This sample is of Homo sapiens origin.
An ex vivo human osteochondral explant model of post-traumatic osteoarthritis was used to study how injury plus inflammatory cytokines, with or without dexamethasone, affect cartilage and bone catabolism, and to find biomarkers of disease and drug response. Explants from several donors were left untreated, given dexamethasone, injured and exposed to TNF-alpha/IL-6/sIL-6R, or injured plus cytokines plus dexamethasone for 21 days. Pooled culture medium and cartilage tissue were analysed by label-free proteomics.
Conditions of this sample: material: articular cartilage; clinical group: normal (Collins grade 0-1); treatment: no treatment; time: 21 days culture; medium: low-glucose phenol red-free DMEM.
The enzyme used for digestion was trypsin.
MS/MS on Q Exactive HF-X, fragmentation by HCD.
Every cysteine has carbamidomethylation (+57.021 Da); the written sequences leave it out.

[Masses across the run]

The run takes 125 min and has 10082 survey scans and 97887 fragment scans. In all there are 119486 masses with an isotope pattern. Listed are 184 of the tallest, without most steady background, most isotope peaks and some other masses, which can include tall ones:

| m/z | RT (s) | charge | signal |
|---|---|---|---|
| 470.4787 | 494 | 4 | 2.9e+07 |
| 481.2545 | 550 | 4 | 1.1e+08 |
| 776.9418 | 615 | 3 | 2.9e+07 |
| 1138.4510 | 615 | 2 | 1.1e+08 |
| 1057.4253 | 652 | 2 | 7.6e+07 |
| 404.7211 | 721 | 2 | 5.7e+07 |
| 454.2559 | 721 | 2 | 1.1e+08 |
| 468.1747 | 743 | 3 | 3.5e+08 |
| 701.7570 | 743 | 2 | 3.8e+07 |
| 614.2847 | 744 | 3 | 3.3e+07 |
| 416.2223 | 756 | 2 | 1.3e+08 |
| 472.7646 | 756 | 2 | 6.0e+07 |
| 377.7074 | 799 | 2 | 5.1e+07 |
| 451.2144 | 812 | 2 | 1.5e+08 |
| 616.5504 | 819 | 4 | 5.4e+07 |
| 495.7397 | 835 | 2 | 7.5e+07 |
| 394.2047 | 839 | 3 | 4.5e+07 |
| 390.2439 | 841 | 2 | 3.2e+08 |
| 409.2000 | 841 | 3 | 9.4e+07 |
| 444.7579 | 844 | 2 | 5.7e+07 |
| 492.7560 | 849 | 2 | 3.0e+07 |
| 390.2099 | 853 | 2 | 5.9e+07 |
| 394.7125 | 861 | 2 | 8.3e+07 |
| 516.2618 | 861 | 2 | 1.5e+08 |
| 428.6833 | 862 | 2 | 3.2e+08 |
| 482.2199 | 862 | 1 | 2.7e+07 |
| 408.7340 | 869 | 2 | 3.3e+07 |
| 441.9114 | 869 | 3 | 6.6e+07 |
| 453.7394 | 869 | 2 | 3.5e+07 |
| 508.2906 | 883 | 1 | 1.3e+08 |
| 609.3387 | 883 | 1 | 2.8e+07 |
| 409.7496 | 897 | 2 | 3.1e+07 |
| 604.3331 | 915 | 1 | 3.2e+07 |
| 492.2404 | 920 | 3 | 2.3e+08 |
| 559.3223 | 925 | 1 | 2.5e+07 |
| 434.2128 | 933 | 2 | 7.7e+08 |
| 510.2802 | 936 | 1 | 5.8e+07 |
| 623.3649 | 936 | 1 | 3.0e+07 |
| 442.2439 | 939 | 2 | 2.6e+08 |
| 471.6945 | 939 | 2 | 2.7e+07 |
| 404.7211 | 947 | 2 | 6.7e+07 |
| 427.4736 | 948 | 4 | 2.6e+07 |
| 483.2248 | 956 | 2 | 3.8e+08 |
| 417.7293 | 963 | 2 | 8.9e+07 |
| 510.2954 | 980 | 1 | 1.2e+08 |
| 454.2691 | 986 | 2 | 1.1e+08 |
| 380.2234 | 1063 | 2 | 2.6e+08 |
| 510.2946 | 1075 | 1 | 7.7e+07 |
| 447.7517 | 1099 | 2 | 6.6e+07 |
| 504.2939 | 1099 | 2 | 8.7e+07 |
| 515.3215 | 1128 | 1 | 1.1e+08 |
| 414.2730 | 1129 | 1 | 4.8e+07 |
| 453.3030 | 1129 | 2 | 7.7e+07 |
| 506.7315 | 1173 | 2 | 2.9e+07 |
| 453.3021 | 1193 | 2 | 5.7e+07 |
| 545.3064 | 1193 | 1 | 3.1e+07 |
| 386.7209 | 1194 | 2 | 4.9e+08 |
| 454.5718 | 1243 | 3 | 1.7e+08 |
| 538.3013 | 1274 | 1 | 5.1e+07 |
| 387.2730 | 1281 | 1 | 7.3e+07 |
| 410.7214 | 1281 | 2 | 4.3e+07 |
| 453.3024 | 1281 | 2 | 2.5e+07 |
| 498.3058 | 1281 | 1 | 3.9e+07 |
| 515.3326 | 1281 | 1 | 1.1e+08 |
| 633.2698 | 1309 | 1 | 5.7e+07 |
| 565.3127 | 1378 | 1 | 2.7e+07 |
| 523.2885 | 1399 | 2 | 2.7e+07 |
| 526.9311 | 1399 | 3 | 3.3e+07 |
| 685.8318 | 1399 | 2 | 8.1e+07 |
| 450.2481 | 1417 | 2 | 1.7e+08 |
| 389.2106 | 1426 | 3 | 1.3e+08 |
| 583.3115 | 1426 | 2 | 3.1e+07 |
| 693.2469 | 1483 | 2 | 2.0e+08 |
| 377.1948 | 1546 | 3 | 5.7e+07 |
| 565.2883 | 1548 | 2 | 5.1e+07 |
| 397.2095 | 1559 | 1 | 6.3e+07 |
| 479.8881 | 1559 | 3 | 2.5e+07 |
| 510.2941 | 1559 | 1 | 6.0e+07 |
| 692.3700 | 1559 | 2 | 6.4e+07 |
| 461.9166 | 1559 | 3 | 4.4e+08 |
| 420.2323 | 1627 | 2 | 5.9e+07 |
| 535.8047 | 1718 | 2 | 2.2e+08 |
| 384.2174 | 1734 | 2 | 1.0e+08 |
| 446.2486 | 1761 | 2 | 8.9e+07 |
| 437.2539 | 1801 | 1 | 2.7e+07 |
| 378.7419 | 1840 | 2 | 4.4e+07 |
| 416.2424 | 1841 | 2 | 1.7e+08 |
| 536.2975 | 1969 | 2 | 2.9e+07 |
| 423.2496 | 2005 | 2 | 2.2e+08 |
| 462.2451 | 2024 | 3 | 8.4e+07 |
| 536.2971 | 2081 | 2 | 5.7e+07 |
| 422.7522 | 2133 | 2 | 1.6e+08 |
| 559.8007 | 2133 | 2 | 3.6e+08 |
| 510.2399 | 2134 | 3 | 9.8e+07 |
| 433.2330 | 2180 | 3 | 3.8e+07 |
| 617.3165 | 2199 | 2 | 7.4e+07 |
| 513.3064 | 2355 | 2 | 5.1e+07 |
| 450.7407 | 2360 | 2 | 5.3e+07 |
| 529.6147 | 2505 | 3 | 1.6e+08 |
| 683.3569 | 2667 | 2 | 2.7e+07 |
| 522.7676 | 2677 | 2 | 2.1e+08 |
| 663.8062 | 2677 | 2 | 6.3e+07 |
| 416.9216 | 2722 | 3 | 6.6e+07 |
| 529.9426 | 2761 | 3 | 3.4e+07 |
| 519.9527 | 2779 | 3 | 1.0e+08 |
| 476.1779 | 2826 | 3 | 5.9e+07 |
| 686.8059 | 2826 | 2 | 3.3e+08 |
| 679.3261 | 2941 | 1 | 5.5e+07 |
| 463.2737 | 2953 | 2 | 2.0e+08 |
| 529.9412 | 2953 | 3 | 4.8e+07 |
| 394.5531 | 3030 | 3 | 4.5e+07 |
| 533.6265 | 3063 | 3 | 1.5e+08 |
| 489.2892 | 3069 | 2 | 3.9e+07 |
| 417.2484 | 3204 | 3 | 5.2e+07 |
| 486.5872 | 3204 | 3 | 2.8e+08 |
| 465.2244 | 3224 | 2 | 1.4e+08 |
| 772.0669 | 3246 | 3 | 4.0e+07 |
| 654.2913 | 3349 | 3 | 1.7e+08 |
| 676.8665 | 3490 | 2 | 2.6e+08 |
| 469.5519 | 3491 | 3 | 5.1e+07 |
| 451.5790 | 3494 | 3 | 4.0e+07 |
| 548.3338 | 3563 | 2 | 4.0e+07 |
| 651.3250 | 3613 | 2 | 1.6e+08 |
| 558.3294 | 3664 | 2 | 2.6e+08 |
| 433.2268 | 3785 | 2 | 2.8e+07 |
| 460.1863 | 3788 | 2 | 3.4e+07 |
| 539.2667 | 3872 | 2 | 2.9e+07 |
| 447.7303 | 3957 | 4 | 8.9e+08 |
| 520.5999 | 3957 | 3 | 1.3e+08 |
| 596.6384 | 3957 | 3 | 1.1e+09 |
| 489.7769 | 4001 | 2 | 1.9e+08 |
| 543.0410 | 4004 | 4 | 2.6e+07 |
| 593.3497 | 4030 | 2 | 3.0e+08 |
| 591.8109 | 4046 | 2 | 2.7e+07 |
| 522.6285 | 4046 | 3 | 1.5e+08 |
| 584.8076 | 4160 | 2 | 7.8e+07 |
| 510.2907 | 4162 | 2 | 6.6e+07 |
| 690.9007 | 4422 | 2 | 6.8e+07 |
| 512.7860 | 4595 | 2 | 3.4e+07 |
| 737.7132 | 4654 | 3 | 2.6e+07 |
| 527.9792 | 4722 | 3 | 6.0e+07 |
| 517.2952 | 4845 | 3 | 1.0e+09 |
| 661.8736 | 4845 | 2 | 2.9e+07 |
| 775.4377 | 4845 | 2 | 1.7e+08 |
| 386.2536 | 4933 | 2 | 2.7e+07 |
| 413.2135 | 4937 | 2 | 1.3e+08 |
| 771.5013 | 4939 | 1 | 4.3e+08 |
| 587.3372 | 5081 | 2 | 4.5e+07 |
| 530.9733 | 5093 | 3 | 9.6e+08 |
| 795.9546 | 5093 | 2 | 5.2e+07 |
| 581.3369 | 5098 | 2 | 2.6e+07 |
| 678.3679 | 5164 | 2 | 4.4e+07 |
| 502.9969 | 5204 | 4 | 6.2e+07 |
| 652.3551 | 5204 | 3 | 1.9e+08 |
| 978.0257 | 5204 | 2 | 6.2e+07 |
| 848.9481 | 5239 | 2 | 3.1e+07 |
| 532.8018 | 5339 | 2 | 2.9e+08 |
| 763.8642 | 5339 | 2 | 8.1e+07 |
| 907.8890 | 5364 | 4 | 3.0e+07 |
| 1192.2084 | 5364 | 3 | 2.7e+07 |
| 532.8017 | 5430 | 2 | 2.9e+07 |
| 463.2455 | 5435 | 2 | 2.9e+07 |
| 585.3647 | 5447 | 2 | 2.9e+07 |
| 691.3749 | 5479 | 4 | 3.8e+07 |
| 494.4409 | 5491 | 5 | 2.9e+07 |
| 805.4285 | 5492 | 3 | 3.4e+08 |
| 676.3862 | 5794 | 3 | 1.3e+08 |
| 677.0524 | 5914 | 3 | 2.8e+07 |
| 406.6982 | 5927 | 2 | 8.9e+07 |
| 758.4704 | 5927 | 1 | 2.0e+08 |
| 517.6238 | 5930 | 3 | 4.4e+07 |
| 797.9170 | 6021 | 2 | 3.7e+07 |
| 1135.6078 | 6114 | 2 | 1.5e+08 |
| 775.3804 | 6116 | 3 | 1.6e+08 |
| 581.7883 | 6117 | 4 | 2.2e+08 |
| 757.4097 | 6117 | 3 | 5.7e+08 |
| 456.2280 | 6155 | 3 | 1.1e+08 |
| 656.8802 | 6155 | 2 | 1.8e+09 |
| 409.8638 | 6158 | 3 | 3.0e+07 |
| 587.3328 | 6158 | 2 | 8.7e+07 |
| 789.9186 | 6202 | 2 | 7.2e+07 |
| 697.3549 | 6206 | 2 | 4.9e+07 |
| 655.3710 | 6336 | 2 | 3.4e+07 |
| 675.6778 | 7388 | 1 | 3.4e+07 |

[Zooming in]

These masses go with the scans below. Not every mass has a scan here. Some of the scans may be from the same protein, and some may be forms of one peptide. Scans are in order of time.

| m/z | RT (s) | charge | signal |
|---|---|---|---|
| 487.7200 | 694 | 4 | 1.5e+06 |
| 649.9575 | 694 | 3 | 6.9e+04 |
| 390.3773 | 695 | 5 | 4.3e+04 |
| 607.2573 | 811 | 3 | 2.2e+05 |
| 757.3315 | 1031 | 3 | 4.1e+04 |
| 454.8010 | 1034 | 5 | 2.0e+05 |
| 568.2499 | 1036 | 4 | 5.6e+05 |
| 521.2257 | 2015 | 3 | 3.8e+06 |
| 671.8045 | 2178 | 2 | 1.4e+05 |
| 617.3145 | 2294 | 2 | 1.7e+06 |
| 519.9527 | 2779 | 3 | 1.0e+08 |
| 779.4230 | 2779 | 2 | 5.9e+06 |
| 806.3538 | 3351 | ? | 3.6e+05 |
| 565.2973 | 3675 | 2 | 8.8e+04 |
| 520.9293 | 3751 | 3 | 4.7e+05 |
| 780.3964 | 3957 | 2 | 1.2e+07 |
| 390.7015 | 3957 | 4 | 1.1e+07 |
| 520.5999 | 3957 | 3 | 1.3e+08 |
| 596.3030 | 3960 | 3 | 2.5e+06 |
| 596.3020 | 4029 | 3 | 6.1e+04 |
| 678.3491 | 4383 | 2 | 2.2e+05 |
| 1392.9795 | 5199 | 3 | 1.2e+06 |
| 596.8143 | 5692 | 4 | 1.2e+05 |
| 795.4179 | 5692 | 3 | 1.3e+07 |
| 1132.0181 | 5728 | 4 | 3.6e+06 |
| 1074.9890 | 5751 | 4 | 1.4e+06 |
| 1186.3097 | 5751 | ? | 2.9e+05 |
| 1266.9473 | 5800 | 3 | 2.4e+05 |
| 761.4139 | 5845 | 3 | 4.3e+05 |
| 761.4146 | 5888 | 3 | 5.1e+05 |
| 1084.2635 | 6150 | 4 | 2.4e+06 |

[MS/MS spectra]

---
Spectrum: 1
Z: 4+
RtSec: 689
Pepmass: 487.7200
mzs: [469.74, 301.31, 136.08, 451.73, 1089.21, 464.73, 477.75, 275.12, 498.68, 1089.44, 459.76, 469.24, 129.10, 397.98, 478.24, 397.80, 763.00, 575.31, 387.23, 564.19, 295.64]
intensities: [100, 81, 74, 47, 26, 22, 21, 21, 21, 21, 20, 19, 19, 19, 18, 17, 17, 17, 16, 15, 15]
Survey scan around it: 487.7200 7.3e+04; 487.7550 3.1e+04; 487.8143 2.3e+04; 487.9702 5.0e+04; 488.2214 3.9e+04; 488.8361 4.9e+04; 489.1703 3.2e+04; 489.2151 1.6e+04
Top candidate: HHCECSQGYTLNADKK - 0.90
Source protein: Matrilin-3 (MATN3, O15232)
Fragment matches:
ion	m/z
y1-H2O+	129.10
imm. Y	136.08
b2+	275.12
b8++	498.68
b4+	564.19
y5+	575.31

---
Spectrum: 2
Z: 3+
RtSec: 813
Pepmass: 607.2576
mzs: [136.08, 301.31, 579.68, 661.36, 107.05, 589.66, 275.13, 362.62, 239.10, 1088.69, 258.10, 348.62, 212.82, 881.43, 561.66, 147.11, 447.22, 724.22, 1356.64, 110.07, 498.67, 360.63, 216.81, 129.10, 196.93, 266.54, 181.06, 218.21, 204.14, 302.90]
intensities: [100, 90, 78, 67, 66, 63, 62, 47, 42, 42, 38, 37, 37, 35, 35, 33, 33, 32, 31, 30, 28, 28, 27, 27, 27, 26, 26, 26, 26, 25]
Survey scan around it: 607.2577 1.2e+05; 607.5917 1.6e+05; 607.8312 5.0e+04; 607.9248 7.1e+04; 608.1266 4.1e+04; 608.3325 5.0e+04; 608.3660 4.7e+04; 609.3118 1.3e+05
Compared with scan 1, the neutral mass is about 128.10 Da lighter. Shared peaks include that scan's b2+ and b8++. Moved by the same mass: scan 1's y5+ to 447.22 (y4+ here).
Top candidate: HHCECSQGYTLNADK - 0.99
Source protein: Matrilin-3 (MATN3, O15232)
Fragment matches:
ion	m/z
imm. H	110.07
y1-H2O+	129.10
imm. Y	136.08
y1+	147.11
b2+	275.13
b5++	362.62
y4+	447.22
b8++	498.67
y6+	661.36
b5+	724.22
y8+	881.43

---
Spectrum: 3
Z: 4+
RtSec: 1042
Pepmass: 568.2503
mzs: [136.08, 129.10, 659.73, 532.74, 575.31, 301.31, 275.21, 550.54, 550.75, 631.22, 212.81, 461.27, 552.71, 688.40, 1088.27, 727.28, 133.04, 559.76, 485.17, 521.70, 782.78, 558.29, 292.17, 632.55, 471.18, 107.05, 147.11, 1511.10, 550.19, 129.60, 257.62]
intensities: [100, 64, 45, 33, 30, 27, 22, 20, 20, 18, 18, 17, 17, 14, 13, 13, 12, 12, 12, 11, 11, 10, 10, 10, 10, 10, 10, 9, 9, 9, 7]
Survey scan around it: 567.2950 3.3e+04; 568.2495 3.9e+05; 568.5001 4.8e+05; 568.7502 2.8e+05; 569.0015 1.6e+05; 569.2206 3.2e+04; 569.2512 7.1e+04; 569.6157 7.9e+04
Top candidate: TGSHHCECYEGYTLNADKK - 0.90
Source protein: Matrilin-3 (MATN3, O15232)
Fragment matches:
ion	m/z
y1-H2O+	129.10
y2-NH3++	129.60
imm. C(cam)	133.04
imm. Y	136.08
y1+	147.11
y2+	275.21
y4+	461.27
b8++	485.17
y5-NH3+	558.29
y5+	575.31
b10++	631.22
b11++	659.73
y6+	688.40
b13-H2O++	782.78

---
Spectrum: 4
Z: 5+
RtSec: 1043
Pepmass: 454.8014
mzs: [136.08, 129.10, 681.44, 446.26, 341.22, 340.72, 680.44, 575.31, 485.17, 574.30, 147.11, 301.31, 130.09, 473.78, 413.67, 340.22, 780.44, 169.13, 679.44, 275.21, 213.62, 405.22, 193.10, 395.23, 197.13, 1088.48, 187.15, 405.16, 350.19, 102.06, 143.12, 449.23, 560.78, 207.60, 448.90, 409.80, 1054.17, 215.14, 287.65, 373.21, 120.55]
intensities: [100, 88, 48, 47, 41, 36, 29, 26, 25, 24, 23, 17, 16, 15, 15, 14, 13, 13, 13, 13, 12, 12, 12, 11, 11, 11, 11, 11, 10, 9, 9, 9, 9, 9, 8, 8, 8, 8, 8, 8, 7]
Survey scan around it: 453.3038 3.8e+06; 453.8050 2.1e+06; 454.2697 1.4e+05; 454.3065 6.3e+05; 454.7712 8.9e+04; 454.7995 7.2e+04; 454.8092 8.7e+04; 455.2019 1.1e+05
Same neutral mass as scan 3, in a different charge state and at about the same time. Shared peaks include that scan's b8++, y1+, y2+ and y5+.
Top candidate: TGSHHCECYEGYTLNADKK - 0.90
Source protein: Matrilin-3 (MATN3, O15232)
Fragment matches:
ion	m/z
imm. E	102.06
y1-H2O+	129.10
y1-NH3+	130.09
imm. Y	136.08
y1+	147.11
y2+	275.21
y3-NH3+	373.21
y7++	395.23
b7++	405.16
b8++	485.17
y10-H2O++	560.78
y5+	575.31

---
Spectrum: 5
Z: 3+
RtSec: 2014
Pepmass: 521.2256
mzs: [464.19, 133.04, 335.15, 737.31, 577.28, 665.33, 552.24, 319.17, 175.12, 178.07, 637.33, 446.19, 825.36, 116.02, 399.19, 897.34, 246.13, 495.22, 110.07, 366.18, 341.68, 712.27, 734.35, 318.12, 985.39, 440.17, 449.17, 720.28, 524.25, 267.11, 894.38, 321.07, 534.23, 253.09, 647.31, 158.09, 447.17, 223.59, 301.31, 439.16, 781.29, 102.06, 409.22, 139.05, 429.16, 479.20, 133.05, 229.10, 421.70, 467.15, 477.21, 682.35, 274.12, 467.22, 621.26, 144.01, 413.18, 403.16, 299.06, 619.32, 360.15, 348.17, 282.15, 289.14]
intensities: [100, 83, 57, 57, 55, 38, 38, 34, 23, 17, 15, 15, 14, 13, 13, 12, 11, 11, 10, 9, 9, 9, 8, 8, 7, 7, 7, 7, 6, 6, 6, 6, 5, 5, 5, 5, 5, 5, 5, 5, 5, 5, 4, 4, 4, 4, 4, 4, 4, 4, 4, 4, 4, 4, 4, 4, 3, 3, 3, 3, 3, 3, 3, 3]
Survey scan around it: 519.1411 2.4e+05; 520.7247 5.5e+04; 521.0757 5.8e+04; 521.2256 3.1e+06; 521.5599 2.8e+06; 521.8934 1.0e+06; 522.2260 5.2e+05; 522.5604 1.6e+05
Top candidate: LDHEGICCIECR - 0.99
Source protein: Leukocyte cell-derived chemotaxin 1 (CNMD, O75829)
Fragment matches:
ion	m/z
imm. E	102.06
imm. H	110.07
imm. C(cam)	133.04
y1-NH3+	158.09
y1+	175.12
y3-H2O++	223.59
int. IC-CO	246.13
int. DH	253.09
int. HE	267.11
int. IC	274.12
y4++	289.14
y2-NH3+	318.12
int. CC	321.07
y2+	335.15
b3-H2O+	348.17
y5-H2O++	360.15
b3+	366.18
int. CIE	403.16
b7++	413.18
int. DHEG	439.16
y6-H2O++	440.17
y3-H2O+	446.19
y3-NH3+	447.17
y6++	449.17
y3+	464.19
a4+	467.22
b4-H2O+	477.21
b4+	495.22
a5+	524.25
y8++	534.23
b5+	552.24
y4+	577.28
a6+	637.33
b6-H2O+	647.31
b6+	665.33
y5-NH3+	720.28
y5+	737.31
b7+	825.36
y6+	897.34
b8+	985.39

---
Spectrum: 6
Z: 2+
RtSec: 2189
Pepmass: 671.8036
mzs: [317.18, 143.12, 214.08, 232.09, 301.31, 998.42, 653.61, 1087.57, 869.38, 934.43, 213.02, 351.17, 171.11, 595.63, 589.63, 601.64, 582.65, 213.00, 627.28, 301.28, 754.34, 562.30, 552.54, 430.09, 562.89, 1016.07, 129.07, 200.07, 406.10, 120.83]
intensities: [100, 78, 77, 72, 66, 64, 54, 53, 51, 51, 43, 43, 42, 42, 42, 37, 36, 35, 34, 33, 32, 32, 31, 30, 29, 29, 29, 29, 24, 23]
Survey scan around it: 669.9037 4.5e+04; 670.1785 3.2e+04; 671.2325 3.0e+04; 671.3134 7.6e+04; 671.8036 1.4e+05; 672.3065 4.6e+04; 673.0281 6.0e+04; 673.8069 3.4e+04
Top candidate: SSGIEN[Deamidated]GAFQGM[Oxidation]K - 0.65; SSGIENGAFQ[Deamidated]GM[Oxidation]K - 0.25
Too few site-determining ions to place the modification firmly.
Source protein: Decorin (DCN, P07585)
Fragment matches (best match):
ion	m/z
b3-H2O+	214.08
b3+	232.09
y3+	351.17
y5-CH4SO+	562.30
y8+	869.38
y9-CH4SO+	934.43
y9+	998.42

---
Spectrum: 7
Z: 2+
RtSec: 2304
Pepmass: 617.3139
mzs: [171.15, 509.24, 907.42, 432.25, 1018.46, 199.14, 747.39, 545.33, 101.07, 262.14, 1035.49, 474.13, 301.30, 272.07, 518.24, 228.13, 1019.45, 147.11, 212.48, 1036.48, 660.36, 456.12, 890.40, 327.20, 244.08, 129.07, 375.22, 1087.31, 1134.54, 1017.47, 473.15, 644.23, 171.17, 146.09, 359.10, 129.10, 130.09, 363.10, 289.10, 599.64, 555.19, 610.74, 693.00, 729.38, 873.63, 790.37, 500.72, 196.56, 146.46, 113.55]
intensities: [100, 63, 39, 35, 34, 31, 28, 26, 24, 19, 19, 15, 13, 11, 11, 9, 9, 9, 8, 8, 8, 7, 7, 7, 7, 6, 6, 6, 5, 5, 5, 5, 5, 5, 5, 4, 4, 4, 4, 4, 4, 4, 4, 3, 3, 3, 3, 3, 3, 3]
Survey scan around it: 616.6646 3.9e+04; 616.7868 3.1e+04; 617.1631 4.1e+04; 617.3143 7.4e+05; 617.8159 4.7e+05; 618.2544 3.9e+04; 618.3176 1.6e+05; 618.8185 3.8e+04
Top candidate: VVQCSDLGLDK - 0.99
Source protein: Decorin (DCN, P07585)
Fragment matches:
ion	m/z
imm. Q	101.07
y1-H2O+	129.10
y1-NH3+	130.09
y1+	147.11
a2+	171.15
b2+	199.14
int. VQ	228.13
y2+	262.14
int. QC	289.10
b3+	327.20
int. CSD	363.10
y3+	375.22
y4+	432.25
y9-H2O++	509.24
y9++	518.24
y5+	545.33
y6+	660.36
y7-H2O+	729.38
y7+	747.39
y8-NH3+	890.40
y8+	907.42
y9-H2O+	1017.47
y9-NH3+	1018.46
y10+	1134.54

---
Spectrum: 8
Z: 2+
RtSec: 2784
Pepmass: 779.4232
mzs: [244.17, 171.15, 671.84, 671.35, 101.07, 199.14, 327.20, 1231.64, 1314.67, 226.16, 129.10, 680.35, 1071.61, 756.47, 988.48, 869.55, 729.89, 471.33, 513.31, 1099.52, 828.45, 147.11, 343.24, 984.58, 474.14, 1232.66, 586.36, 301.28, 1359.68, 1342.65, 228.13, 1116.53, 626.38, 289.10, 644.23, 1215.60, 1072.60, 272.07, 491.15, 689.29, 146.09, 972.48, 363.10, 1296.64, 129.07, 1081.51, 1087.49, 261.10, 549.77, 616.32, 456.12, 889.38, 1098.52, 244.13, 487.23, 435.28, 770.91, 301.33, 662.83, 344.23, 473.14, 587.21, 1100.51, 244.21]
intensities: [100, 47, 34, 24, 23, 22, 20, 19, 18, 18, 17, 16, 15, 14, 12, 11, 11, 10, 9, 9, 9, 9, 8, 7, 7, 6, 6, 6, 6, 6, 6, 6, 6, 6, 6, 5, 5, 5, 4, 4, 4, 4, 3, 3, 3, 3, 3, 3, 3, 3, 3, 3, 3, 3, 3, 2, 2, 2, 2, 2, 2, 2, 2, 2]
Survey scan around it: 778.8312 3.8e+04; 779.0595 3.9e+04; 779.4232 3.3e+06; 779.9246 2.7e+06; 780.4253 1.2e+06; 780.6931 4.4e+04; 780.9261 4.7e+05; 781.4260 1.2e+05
Compared with scan 7, the neutral mass is about 324.22 Da heavier. Shared peaks include that scan's b2+, b3+ and y1+. Moved by the same mass: that scan's y2+ to 586.36 (y5+ here), y4+ to 756.47 (y7+ here), y5+ to 869.55 (y8+ here), y6+ to 984.58 (y9+ here), y7+ to 1071.61 (y10+ here).
Top candidate: VVQCSDLGLDKVPK - 0.99
Source protein: Decorin (DCN, P07585)
Fragment matches:
ion	m/z
imm. Q	101.07
y1-H2O+	129.10
y1+	147.11
a2+	171.15
b2+	199.14
y2-H2O+	226.16
int. VQ	228.13
y2+	244.17
int. QC-CO	261.10
int. QC	289.10
b3+	327.20
y3+	343.24
int. CSD	363.10
y8++	435.28
y4+	471.33
b4+	487.23
int. QCSD	491.15
y5+	586.36
y11++	616.32
y12-H2O++	671.35
y12-NH3++	671.84
y12++	680.35
b6+	689.29
y13++	729.89
y7+	756.47
precursor-NH3++	770.91
y8+	869.55
b9+	972.48
y9+	984.58
y10+	1071.61
b11+	1215.60
y11+	1231.64
b12+	1314.67
y12-NH3+	1342.65
y12+	1359.68

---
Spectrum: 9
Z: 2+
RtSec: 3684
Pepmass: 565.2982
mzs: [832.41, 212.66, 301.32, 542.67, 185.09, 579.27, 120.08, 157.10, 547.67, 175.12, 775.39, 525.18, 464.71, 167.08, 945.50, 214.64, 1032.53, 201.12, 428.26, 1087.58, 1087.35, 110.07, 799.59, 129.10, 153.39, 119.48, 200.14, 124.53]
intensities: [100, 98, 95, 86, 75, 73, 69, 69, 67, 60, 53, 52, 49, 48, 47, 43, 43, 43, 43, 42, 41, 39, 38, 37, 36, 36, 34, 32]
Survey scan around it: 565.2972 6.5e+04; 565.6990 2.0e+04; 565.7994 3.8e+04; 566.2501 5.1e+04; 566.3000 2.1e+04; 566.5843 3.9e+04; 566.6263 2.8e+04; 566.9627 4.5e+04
Top candidate: PSLGPVCPFR - 0.99
Source protein: Decorin (DCN, P07585)
Fragment matches:
ion	m/z
imm. F	120.08
a2+	157.10
b2-H2O+	167.08
y1+	175.12
b2+	185.09
int. SL	201.12
y4+	579.27
y6+	775.39
y7+	832.41
y8+	945.50
y9+	1032.53

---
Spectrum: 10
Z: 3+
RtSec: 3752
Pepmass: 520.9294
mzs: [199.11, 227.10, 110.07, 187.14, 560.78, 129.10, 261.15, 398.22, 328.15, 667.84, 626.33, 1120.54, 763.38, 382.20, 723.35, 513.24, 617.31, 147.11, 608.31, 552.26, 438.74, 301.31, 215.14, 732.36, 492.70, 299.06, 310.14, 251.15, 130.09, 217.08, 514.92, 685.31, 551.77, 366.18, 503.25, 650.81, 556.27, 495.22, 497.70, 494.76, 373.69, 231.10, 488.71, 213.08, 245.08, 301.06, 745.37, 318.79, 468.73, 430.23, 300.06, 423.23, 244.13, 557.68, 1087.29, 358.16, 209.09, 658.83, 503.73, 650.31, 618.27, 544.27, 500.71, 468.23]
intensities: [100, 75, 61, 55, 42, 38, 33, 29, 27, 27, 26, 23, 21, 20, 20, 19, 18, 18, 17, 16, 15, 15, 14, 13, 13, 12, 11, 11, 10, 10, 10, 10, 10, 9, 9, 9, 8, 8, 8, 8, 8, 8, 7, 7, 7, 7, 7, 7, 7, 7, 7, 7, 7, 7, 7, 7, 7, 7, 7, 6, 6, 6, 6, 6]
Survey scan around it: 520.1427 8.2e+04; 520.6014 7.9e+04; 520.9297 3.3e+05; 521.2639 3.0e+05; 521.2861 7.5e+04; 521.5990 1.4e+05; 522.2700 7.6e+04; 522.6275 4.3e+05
Top candidate: EPTLN[Deamidated]KVLDACDGK - 0.50; none of these - 0.50
Source protein: Cilia- and flagella-associated protein 43 (CFAP43, Q8NDM7), if the peptide is right
Fragment matches:
ion	m/z
y1-H2O+	129.10
y1-NH3+	130.09
y1+	147.11
int. TL-CO	187.14
a2+	199.11
b2-H2O+	209.09
int. TL	215.14
b2+	227.10
y4-H2O++	231.10
int. N[Deamidated]K	244.13
b3-H2O+	310.14
b3+	328.15
b4-H2O+	423.23
y9++	503.25
precursor-H2O+++	514.92
y10-H2O++	551.77
y10-NH3++	552.26
b5+	556.27
y10++	560.78
y11-H2O++	608.31
y11++	617.31
y12-H2O++	658.83
y12++	667.84
y10+	1120.54

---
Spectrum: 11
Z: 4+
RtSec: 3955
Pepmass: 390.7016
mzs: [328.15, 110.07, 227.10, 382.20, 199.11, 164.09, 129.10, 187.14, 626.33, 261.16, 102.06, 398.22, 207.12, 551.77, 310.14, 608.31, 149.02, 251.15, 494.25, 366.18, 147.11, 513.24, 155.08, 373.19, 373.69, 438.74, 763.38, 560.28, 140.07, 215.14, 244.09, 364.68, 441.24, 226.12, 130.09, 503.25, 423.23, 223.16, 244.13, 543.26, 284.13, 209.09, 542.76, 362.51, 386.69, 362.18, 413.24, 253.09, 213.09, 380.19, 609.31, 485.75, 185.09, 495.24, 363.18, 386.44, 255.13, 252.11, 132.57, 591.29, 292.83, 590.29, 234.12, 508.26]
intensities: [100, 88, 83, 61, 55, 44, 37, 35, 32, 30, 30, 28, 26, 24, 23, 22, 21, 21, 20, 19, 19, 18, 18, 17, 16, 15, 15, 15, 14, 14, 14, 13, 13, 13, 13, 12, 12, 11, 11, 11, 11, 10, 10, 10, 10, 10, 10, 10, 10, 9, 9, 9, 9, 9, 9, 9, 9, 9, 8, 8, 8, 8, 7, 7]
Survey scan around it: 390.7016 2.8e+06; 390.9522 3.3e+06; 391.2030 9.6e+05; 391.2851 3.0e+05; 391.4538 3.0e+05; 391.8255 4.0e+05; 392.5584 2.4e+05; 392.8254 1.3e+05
Top candidate: EPTLNKVLDACDGK - 0.90
Source protein: Cilia- and flagella-associated protein 43 (CFAP43, Q8NDM7)
Fragment matches:
ion	m/z
a1+	102.06
y1-H2O+	129.10
y1-NH3+	130.09
y1+	147.11
a2+	199.11
b2-H2O+	209.09
b2+	227.10
b3-H2O+	310.14
b3+	328.15
precursor-NH3++++	386.44
precursor-NH3++++ isotope	386.69
a4+	413.24
b4-H2O+	423.23
b4+	441.24
y9-H2O++	494.25
y9++	503.25
y10-NH3++	551.77
y10++	560.28
y11-NH3++	608.31

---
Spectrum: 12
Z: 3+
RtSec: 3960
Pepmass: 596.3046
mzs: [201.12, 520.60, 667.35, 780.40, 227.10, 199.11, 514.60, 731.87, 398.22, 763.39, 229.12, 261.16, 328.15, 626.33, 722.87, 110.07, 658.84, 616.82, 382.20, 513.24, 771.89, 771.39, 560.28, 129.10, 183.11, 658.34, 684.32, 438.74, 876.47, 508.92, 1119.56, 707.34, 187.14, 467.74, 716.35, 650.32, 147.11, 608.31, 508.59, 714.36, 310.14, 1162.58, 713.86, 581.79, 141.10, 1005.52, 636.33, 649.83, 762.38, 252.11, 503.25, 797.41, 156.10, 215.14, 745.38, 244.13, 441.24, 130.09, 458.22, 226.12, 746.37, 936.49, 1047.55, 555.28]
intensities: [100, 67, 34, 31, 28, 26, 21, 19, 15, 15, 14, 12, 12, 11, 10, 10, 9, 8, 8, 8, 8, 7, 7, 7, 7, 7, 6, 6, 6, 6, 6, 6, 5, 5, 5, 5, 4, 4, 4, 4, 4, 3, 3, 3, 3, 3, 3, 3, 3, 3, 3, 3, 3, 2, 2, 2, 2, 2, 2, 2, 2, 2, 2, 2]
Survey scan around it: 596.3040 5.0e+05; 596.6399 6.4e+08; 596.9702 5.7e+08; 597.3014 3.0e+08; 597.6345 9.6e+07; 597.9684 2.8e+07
Top candidate: TEDALKSLENQTYFK - 0.45; ISQWEGRANGISNPEK at M+1 - 0.05; none of these - 0.50
More than one sequence is compatible with the scan.
Source protein: A-kinase anchor protein 9 (AKAP9, Q99996), if the peptide is right
Fragment matches (best match):
ion	m/z
y1-H2O+	129.10
y1-NH3+	130.09
y1+	147.11
y8-NH3++	513.24
b6+	658.34
b7+	745.38

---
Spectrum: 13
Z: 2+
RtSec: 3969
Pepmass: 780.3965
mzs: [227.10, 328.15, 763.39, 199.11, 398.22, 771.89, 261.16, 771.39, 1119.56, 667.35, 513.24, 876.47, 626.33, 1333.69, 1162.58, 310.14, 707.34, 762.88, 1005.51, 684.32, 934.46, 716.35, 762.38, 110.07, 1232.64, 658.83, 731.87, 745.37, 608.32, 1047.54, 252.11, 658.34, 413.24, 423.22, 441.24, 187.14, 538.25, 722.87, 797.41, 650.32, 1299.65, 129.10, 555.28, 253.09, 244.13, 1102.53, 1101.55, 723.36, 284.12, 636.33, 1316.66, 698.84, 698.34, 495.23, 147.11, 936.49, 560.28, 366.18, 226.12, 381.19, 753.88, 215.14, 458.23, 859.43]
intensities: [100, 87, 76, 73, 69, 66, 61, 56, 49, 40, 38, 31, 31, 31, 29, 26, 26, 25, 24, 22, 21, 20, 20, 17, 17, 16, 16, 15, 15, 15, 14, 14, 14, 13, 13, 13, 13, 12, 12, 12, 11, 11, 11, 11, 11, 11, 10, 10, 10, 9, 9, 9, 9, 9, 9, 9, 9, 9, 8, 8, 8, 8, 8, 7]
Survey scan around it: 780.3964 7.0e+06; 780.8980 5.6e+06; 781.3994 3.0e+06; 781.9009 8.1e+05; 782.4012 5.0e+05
Top candidate: PETLNKVLDACDGK - 0.50; EPTLNKVLDACDGK - 0.20; none of these - 0.30
The peaks leave doubt about the order of one residue pair.
Fragment matches (best match):
ion	m/z
y1-H2O+	129.10
y1+	147.11
int. TL-CO	187.14
a2+	199.11
int. TL	215.14
b2+	227.10
b3-H2O+	310.14
b3+	328.15
a4+	413.24
b4-H2O+	423.22
b4+	441.24
int. ETLN	458.23
b5-NH3+	538.25
b5+	555.28
y10++	560.28
y11-NH3++	608.32
y12-H2O++	658.34
y12-NH3++	658.83
y12++	667.35
b13-H2O++	698.34
b13-NH3++	698.84
b13++	707.34
y13-H2O++	722.87
y13-NH3++	723.36
y13++	731.87
precursor-H2O++	771.39
precursor-NH3++	771.89
y9+	1005.51
y10-H2O+	1101.55
y10-NH3+	1102.53
y10+	1119.56
y11+	1232.64
y12-NH3+	1316.66
y12+	1333.69

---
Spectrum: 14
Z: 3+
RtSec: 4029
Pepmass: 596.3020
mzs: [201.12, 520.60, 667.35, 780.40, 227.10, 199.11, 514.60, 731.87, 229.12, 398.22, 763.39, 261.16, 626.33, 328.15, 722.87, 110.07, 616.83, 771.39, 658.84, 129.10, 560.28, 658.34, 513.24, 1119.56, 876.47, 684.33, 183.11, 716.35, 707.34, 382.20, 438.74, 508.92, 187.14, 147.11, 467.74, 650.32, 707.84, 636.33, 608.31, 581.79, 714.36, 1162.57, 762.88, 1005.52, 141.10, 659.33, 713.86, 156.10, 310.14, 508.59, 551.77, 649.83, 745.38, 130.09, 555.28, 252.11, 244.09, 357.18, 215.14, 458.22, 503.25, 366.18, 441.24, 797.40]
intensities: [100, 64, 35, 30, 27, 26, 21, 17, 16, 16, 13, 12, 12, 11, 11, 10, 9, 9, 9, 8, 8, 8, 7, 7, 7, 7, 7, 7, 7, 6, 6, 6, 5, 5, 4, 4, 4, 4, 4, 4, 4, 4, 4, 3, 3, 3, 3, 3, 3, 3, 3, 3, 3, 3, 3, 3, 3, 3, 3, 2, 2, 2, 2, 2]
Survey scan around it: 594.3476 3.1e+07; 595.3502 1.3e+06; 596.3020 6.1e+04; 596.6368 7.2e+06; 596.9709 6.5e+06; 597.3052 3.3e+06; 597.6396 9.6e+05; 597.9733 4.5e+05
Top candidate: TEDALKSLENQTYFK - 0.45; YGLVFFRQQEDQEK - 0.10; none of these - 0.45
More than one sequence is compatible with the scan.
Source protein: A-kinase anchor protein 9 (AKAP9, Q99996), if the peptide is right
Fragment matches (best match):
ion	m/z
y1-H2O+	129.10
y1-NH3+	130.09
y1+	147.11
y8-NH3++	513.24
b6+	658.34
b7+	745.38

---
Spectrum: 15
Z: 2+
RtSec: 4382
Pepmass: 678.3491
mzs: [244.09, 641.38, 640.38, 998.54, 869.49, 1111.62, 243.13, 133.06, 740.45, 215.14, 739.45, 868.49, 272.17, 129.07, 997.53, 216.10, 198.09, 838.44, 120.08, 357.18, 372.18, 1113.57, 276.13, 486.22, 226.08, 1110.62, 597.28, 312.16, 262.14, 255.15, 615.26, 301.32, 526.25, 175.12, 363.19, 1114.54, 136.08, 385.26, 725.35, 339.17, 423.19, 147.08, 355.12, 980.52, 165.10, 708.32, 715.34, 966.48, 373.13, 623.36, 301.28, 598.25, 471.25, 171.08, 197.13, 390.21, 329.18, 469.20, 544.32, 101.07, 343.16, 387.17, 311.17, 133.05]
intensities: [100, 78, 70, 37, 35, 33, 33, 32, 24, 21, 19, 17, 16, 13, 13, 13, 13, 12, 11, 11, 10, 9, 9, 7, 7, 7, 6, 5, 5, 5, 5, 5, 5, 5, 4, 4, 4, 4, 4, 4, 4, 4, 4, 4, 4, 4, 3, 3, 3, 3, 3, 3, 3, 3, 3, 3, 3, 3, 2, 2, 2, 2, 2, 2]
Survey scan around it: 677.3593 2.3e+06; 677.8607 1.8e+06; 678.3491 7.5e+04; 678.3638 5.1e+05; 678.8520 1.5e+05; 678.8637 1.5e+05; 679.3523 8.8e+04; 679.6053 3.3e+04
Top candidate: IEFQLQAYTDK - 0.99
Source protein: Matrilin-3 (MATN3, O15232)
Fragment matches:
ion	m/z
imm. Q	101.07
imm. F	120.08
imm. Y	136.08
a2+	215.14
b2+	243.13
y2+	262.14
y3+	363.19
b3+	390.21
y4+	526.25
y5+	597.28
y6-NH3+	708.32
y6+	725.35
y7+	838.44
y8+	966.48
y9+	1113.57
Likely interfering peptide: NQLEEVPSALPR (2+), giving y1+ 175.12, y2+ 272.17, y3+ 385.26, y6+ 640.38, y7+ 739.45, y8+ 868.49, y10+ 1110.62

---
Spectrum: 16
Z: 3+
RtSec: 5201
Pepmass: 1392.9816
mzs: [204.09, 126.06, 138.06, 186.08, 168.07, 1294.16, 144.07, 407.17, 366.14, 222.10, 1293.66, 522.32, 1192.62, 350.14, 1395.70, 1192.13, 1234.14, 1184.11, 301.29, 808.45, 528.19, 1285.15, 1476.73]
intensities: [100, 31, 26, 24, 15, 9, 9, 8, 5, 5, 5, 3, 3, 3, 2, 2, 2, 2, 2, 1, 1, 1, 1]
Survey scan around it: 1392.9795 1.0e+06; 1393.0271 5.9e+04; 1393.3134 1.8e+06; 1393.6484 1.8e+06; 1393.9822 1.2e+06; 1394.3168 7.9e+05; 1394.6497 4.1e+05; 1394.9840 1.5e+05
Top candidate: no confident match

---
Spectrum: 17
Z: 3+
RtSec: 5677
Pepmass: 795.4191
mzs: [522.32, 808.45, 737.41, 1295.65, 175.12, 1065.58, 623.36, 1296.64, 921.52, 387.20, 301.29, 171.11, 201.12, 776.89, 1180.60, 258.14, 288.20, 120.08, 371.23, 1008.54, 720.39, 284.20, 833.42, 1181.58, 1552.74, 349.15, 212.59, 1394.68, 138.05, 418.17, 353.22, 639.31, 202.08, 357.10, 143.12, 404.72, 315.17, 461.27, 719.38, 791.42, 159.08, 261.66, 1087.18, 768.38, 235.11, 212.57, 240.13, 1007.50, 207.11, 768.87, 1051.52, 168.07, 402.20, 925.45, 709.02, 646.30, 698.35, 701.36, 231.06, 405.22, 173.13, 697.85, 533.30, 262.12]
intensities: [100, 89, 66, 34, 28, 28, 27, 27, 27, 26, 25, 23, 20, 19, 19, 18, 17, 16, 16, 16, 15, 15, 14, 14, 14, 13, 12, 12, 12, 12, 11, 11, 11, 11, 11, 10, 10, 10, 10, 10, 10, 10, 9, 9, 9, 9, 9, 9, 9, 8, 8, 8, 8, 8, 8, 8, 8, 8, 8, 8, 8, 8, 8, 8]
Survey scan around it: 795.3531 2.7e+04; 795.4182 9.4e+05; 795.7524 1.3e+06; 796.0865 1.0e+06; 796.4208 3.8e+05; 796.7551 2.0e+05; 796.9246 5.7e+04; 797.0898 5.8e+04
Top candidate: LGLSFNSISAVDN[Deamidated]GSLANTPHLR - 0.99
Source protein: Decorin (DCN, P07585)
Fragment matches:
ion	m/z
imm. F	120.08
a2+	143.12
int. SA	159.08
b2+	171.11
int. LS-CO	173.13
y1+	175.12
int. LS	201.12
int. NS	202.08
int. SF-CO	207.11
int. DN[Deamidated]	231.06
int. SF	235.11
int. GLS-H2O	240.13
int. GLS	258.14
y4++	261.66
int. FN	262.12
b3+	284.20
y2+	288.20
int. NSI	315.17
int. SFN	349.15
b4-H2O+	353.22
b4+	371.23
int. NSIS	402.20
y7++	404.72
int. GLSF	405.22
y8++	461.27
y4+	522.32
y10++	533.30
y5+	623.36
y12-H2O++	639.31
y13++	697.85
y13++ isotope	698.35
b7-H2O+	701.36
b7+	719.38
y6-NH3+	720.39
y6+	737.41
y15-NH3++	768.38
y15++	776.89
y7-NH3+	791.42
y7+	808.45
y16++	833.42
y8+	921.52
y18-NH3++	925.45
y19++	1007.50
y9+	1008.54
y10+	1065.58
y11+	1180.60
y12+	1295.65
y13+	1394.68
y15+	1552.74

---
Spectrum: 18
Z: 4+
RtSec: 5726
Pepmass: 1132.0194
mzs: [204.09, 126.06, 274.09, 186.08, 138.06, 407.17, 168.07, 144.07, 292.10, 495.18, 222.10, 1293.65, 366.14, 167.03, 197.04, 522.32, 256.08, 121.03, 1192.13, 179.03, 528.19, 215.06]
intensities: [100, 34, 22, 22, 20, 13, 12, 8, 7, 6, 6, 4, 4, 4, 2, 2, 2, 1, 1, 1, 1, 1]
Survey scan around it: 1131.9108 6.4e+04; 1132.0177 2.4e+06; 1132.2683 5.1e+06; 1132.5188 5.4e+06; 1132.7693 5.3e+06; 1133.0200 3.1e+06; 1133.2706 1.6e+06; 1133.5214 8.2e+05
Top candidate: no peptide assigned

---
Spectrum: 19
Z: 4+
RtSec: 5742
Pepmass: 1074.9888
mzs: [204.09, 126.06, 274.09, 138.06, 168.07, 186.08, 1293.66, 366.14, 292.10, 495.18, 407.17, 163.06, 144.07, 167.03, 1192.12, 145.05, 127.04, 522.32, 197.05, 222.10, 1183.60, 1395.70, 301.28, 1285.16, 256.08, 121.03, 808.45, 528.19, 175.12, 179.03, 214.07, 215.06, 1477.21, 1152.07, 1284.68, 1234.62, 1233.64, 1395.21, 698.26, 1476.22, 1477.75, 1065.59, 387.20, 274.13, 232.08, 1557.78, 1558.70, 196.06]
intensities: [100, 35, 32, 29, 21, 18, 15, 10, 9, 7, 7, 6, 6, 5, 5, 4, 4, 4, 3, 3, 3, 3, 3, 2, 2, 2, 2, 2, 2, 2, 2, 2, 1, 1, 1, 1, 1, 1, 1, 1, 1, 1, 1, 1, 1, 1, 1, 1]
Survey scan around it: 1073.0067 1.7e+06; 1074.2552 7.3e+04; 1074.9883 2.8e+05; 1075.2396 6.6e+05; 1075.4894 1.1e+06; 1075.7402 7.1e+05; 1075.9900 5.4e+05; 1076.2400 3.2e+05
Top candidate: unknown

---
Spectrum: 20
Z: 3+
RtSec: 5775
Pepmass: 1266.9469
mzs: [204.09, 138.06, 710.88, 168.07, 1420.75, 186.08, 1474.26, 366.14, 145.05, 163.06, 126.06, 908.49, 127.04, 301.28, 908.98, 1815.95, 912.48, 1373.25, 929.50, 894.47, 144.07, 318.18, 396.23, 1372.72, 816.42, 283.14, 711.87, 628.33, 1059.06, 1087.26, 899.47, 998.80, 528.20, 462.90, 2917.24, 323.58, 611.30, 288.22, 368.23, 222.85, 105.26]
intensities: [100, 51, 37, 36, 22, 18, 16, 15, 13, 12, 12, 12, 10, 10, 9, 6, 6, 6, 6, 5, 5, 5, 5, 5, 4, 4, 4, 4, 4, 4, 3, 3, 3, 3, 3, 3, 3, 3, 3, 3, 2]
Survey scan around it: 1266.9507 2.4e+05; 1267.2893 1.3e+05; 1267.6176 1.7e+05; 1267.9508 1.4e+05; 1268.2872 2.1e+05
Top candidate: IADTN[Glycan:HexNAc2Hex4]ITSIPQGLPPSLTELHLDGNK - 0.90
Source protein: Decorin (DCN, P07585)
Fragment matches:
ion	m/z
ox HexNAc fragment	138.06
ox HexNAc fragment	144.07
ox HexNAc-2H2O	168.07
ox HexNAc-H2O	186.08
ox HexNAc	204.09
int. PQG	283.14
y3+	318.18
ox HexHexNAc	366.14
int. IPQG	396.23
ox Hex2HexNAc	528.20
b6-NH3+	611.30
b6+	628.33
y13++	710.88
b8+	816.42
y17-H2O++	899.47
y17++	908.49
b9-NH3+	912.48
b9+	929.50
y20++	1059.06
Y0++	1372.72
y13+	1420.75
Y1++	1474.26
y17+	1815.95

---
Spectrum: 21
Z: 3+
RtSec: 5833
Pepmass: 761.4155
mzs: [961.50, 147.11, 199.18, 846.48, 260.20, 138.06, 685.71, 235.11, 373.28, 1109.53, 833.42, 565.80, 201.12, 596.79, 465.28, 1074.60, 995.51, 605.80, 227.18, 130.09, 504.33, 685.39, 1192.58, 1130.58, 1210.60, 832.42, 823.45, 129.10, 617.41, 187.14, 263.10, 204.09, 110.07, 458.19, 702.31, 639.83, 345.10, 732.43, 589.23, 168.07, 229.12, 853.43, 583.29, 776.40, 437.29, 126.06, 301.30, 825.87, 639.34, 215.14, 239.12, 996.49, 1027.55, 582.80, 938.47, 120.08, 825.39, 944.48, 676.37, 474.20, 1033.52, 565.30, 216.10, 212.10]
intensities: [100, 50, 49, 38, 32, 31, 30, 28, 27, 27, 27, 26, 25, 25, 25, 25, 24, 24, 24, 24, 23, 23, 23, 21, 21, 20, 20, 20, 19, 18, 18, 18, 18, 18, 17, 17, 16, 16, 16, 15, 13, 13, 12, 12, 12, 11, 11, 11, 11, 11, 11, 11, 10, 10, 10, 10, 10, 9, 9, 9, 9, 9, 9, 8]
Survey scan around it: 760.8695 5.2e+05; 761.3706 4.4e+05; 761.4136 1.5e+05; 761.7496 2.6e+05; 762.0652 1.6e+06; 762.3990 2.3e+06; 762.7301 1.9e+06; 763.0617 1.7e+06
Top candidate: DLPPDTTLLDLQNN[Deamidated]KITEIK - 0.30; DLPPDTTLLDLQN[Deamidated]NKITEIK - 0.25; DLPPDTTLLDLQ[Deamidated]NNKITEIK - 0.10; none of these - 0.35
Too few site-determining ions to place the modification firmly.
Source protein: Decorin (DCN, P07585), if the peptide is right
Fragment matches (best match):
ion	m/z
y1-H2O+	129.10
y1-NH3+	130.09
y1+	147.11
a2+	201.12
b2+	229.12
y2+	260.20
b8+	853.43
y18++	1027.55

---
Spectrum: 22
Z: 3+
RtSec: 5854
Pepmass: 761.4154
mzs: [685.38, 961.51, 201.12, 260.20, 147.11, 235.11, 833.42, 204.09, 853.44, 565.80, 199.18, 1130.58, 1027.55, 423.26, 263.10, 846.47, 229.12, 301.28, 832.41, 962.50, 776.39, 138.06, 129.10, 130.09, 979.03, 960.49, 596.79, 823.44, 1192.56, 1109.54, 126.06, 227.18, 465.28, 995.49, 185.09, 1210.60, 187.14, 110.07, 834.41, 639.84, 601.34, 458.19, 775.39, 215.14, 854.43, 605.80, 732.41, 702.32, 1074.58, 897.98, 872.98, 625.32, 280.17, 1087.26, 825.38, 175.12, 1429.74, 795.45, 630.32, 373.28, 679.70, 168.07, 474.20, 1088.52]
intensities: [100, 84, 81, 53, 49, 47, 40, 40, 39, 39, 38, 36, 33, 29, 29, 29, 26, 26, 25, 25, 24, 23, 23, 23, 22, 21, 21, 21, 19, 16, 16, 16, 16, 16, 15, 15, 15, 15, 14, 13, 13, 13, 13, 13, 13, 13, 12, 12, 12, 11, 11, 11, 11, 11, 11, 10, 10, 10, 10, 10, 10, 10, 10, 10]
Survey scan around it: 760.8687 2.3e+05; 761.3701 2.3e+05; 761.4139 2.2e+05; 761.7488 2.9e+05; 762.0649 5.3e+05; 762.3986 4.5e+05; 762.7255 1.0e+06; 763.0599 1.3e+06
Top candidate: DLPPDTTLLDLQN[Deamidated]NKITEIK - 0.55; DLPPDTTLLDLQ[Deamidated]NNKITEIK - 0.20; DLPPDTTLLDLQNN[Deamidated]KITEIK - 0.10
Too few site-determining ions to place the modification firmly.
Source protein: Decorin (DCN, P07585)
Fragment matches (best match):
ion	m/z
y1-H2O+	129.10
y1-NH3+	130.09
y1+	147.11
a2+	201.12
b2+	229.12
y2+	260.20
y7++	423.26
y10++	601.34
int. PPDTTL	625.32
y18+++	685.38
b8+	853.44
y15++	872.98
y17++	979.03
y18++	1027.55

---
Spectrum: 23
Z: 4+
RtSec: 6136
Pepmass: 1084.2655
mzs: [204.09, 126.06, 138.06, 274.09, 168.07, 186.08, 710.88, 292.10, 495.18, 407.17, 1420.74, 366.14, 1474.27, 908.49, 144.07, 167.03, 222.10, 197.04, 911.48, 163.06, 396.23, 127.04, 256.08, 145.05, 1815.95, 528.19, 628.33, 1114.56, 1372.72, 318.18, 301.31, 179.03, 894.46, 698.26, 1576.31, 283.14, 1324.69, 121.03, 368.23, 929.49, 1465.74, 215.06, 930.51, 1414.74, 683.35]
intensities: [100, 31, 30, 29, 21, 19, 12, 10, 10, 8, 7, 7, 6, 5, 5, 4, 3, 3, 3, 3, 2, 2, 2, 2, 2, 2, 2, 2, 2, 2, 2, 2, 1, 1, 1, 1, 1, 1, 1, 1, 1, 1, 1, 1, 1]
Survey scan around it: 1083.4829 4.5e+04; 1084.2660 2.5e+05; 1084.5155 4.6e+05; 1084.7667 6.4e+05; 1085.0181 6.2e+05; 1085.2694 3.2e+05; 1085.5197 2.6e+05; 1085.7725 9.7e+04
Top candidate: IADTN[Glycan:HexNAc4Hex3NeuAc1]ITSIPQGLPPSLTELHLDGNK - 0.90
Source protein: Decorin (DCN, P07585)
Fragment matches:
ion	m/z
ox HexNAc fragment	138.06
ox HexNAc fragment	144.07
ox HexNAc-2H2O	168.07
ox HexNAc-H2O	186.08
ox HexNAc	204.09
ox NeuAc-H2O	274.09
int. PQG	283.14
ox NeuAc	292.10
y3+	318.18
ox HexHexNAc	366.14
int. IPQG	396.23
ox Hex2HexNAc	528.19
b6+	628.33
y6+	683.35
y13++	710.88
y17++	908.49
b9-H2O+	911.48
b9+	929.49
b13+	1324.69
Y0++	1372.72
y13+	1420.74
Y1++	1474.27
y17+	1815.95

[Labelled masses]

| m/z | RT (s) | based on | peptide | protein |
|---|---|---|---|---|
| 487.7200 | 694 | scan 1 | HHCECSQGYTLNADKK | MATN3 |
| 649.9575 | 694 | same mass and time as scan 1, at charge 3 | HHCECSQGYTLNADKK | MATN3 |
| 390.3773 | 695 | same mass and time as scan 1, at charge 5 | HHCECSQGYTLNADKK | MATN3 |
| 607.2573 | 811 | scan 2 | HHCECSQGYTLNADK | MATN3 |
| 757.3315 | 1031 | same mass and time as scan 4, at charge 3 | TGSHHCECYEGYTLNADKK | MATN3 |
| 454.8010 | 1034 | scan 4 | TGSHHCECYEGYTLNADKK | MATN3 |
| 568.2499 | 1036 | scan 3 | TGSHHCECYEGYTLNADKK | MATN3 |
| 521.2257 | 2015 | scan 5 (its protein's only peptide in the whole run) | LDHEGICCIECR | CNMD (rests on one peptide) |
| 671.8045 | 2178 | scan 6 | SSGIEN[Deamidated]GAFQGM[Oxidation]K (site uncertain) | DCN |
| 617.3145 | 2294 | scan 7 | VVQCSDLGLDK | DCN |
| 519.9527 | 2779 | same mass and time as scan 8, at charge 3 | VVQCSDLGLDKVPK | DCN |
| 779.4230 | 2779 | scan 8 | VVQCSDLGLDKVPK | DCN |
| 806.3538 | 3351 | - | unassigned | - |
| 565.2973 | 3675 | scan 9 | PSLGPVCPFR | DCN |
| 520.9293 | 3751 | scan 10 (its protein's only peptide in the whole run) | EPTLN[Deamidated]KVLDACDGK (uncertain) | CFAP43, if the peptide is right (rests on one peptide) |
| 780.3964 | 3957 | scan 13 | PETLNKVLDACDGK (uncertain) | - |
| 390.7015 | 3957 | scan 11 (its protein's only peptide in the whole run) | EPTLNKVLDACDGK | CFAP43 (rests on one peptide) |
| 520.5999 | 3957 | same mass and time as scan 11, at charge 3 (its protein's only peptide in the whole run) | EPTLNKVLDACDGK | CFAP43 (rests on one peptide) |
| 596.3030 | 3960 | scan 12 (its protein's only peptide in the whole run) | TEDALKSLENQTYFK (only a guess) | AKAP9, if the peptide is right (rests on one peptide) |
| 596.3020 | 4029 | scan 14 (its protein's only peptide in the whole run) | TEDALKSLENQTYFK (only a guess) | AKAP9, if the peptide is right (rests on one peptide) |
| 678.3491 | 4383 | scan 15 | IEFQLQAYTDK | MATN3 |
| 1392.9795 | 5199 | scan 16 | unassigned | - |
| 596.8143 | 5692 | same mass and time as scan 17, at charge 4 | LGLSFNSISAVDN[Deamidated]GSLANTPHLR | DCN |
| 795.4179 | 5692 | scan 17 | LGLSFNSISAVDN[Deamidated]GSLANTPHLR | DCN |
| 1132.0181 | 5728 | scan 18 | unassigned | - |
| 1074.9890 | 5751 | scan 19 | unassigned | - |
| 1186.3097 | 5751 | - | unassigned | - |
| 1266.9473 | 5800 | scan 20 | IADTN[Glycan:HexNAc2Hex4]ITSIPQGLPPSLTELHLDGNK | DCN |
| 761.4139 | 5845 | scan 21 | DLPPDTTLLDLQNN[Deamidated]KITEIK (only a guess) | DCN, if the peptide is right |
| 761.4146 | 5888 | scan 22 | DLPPDTTLLDLQN[Deamidated]NKITEIK (site uncertain) | DCN |
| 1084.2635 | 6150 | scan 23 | IADTN[Glycan:HexNAc4Hex3NeuAc1]ITSIPQGLPPSLTELHLDGNK | DCN |

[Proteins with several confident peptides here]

- Scans 1, 2, 3, 4 and 15: 4 peptides of Matrilin-3 (MATN3, O15232). These scans cover residues 133-143, 287-302 and 368-386 of its 486 residues.
- Scans 6, 7, 8, 9, 17, 20, 22 and 23: 7 peptides of Decorin (DCN, P07585). These scans cover residues 48-57, 64-97, 188-200, 207-232 and 250-272 of its 359 residues. Scan 21 may belong here too.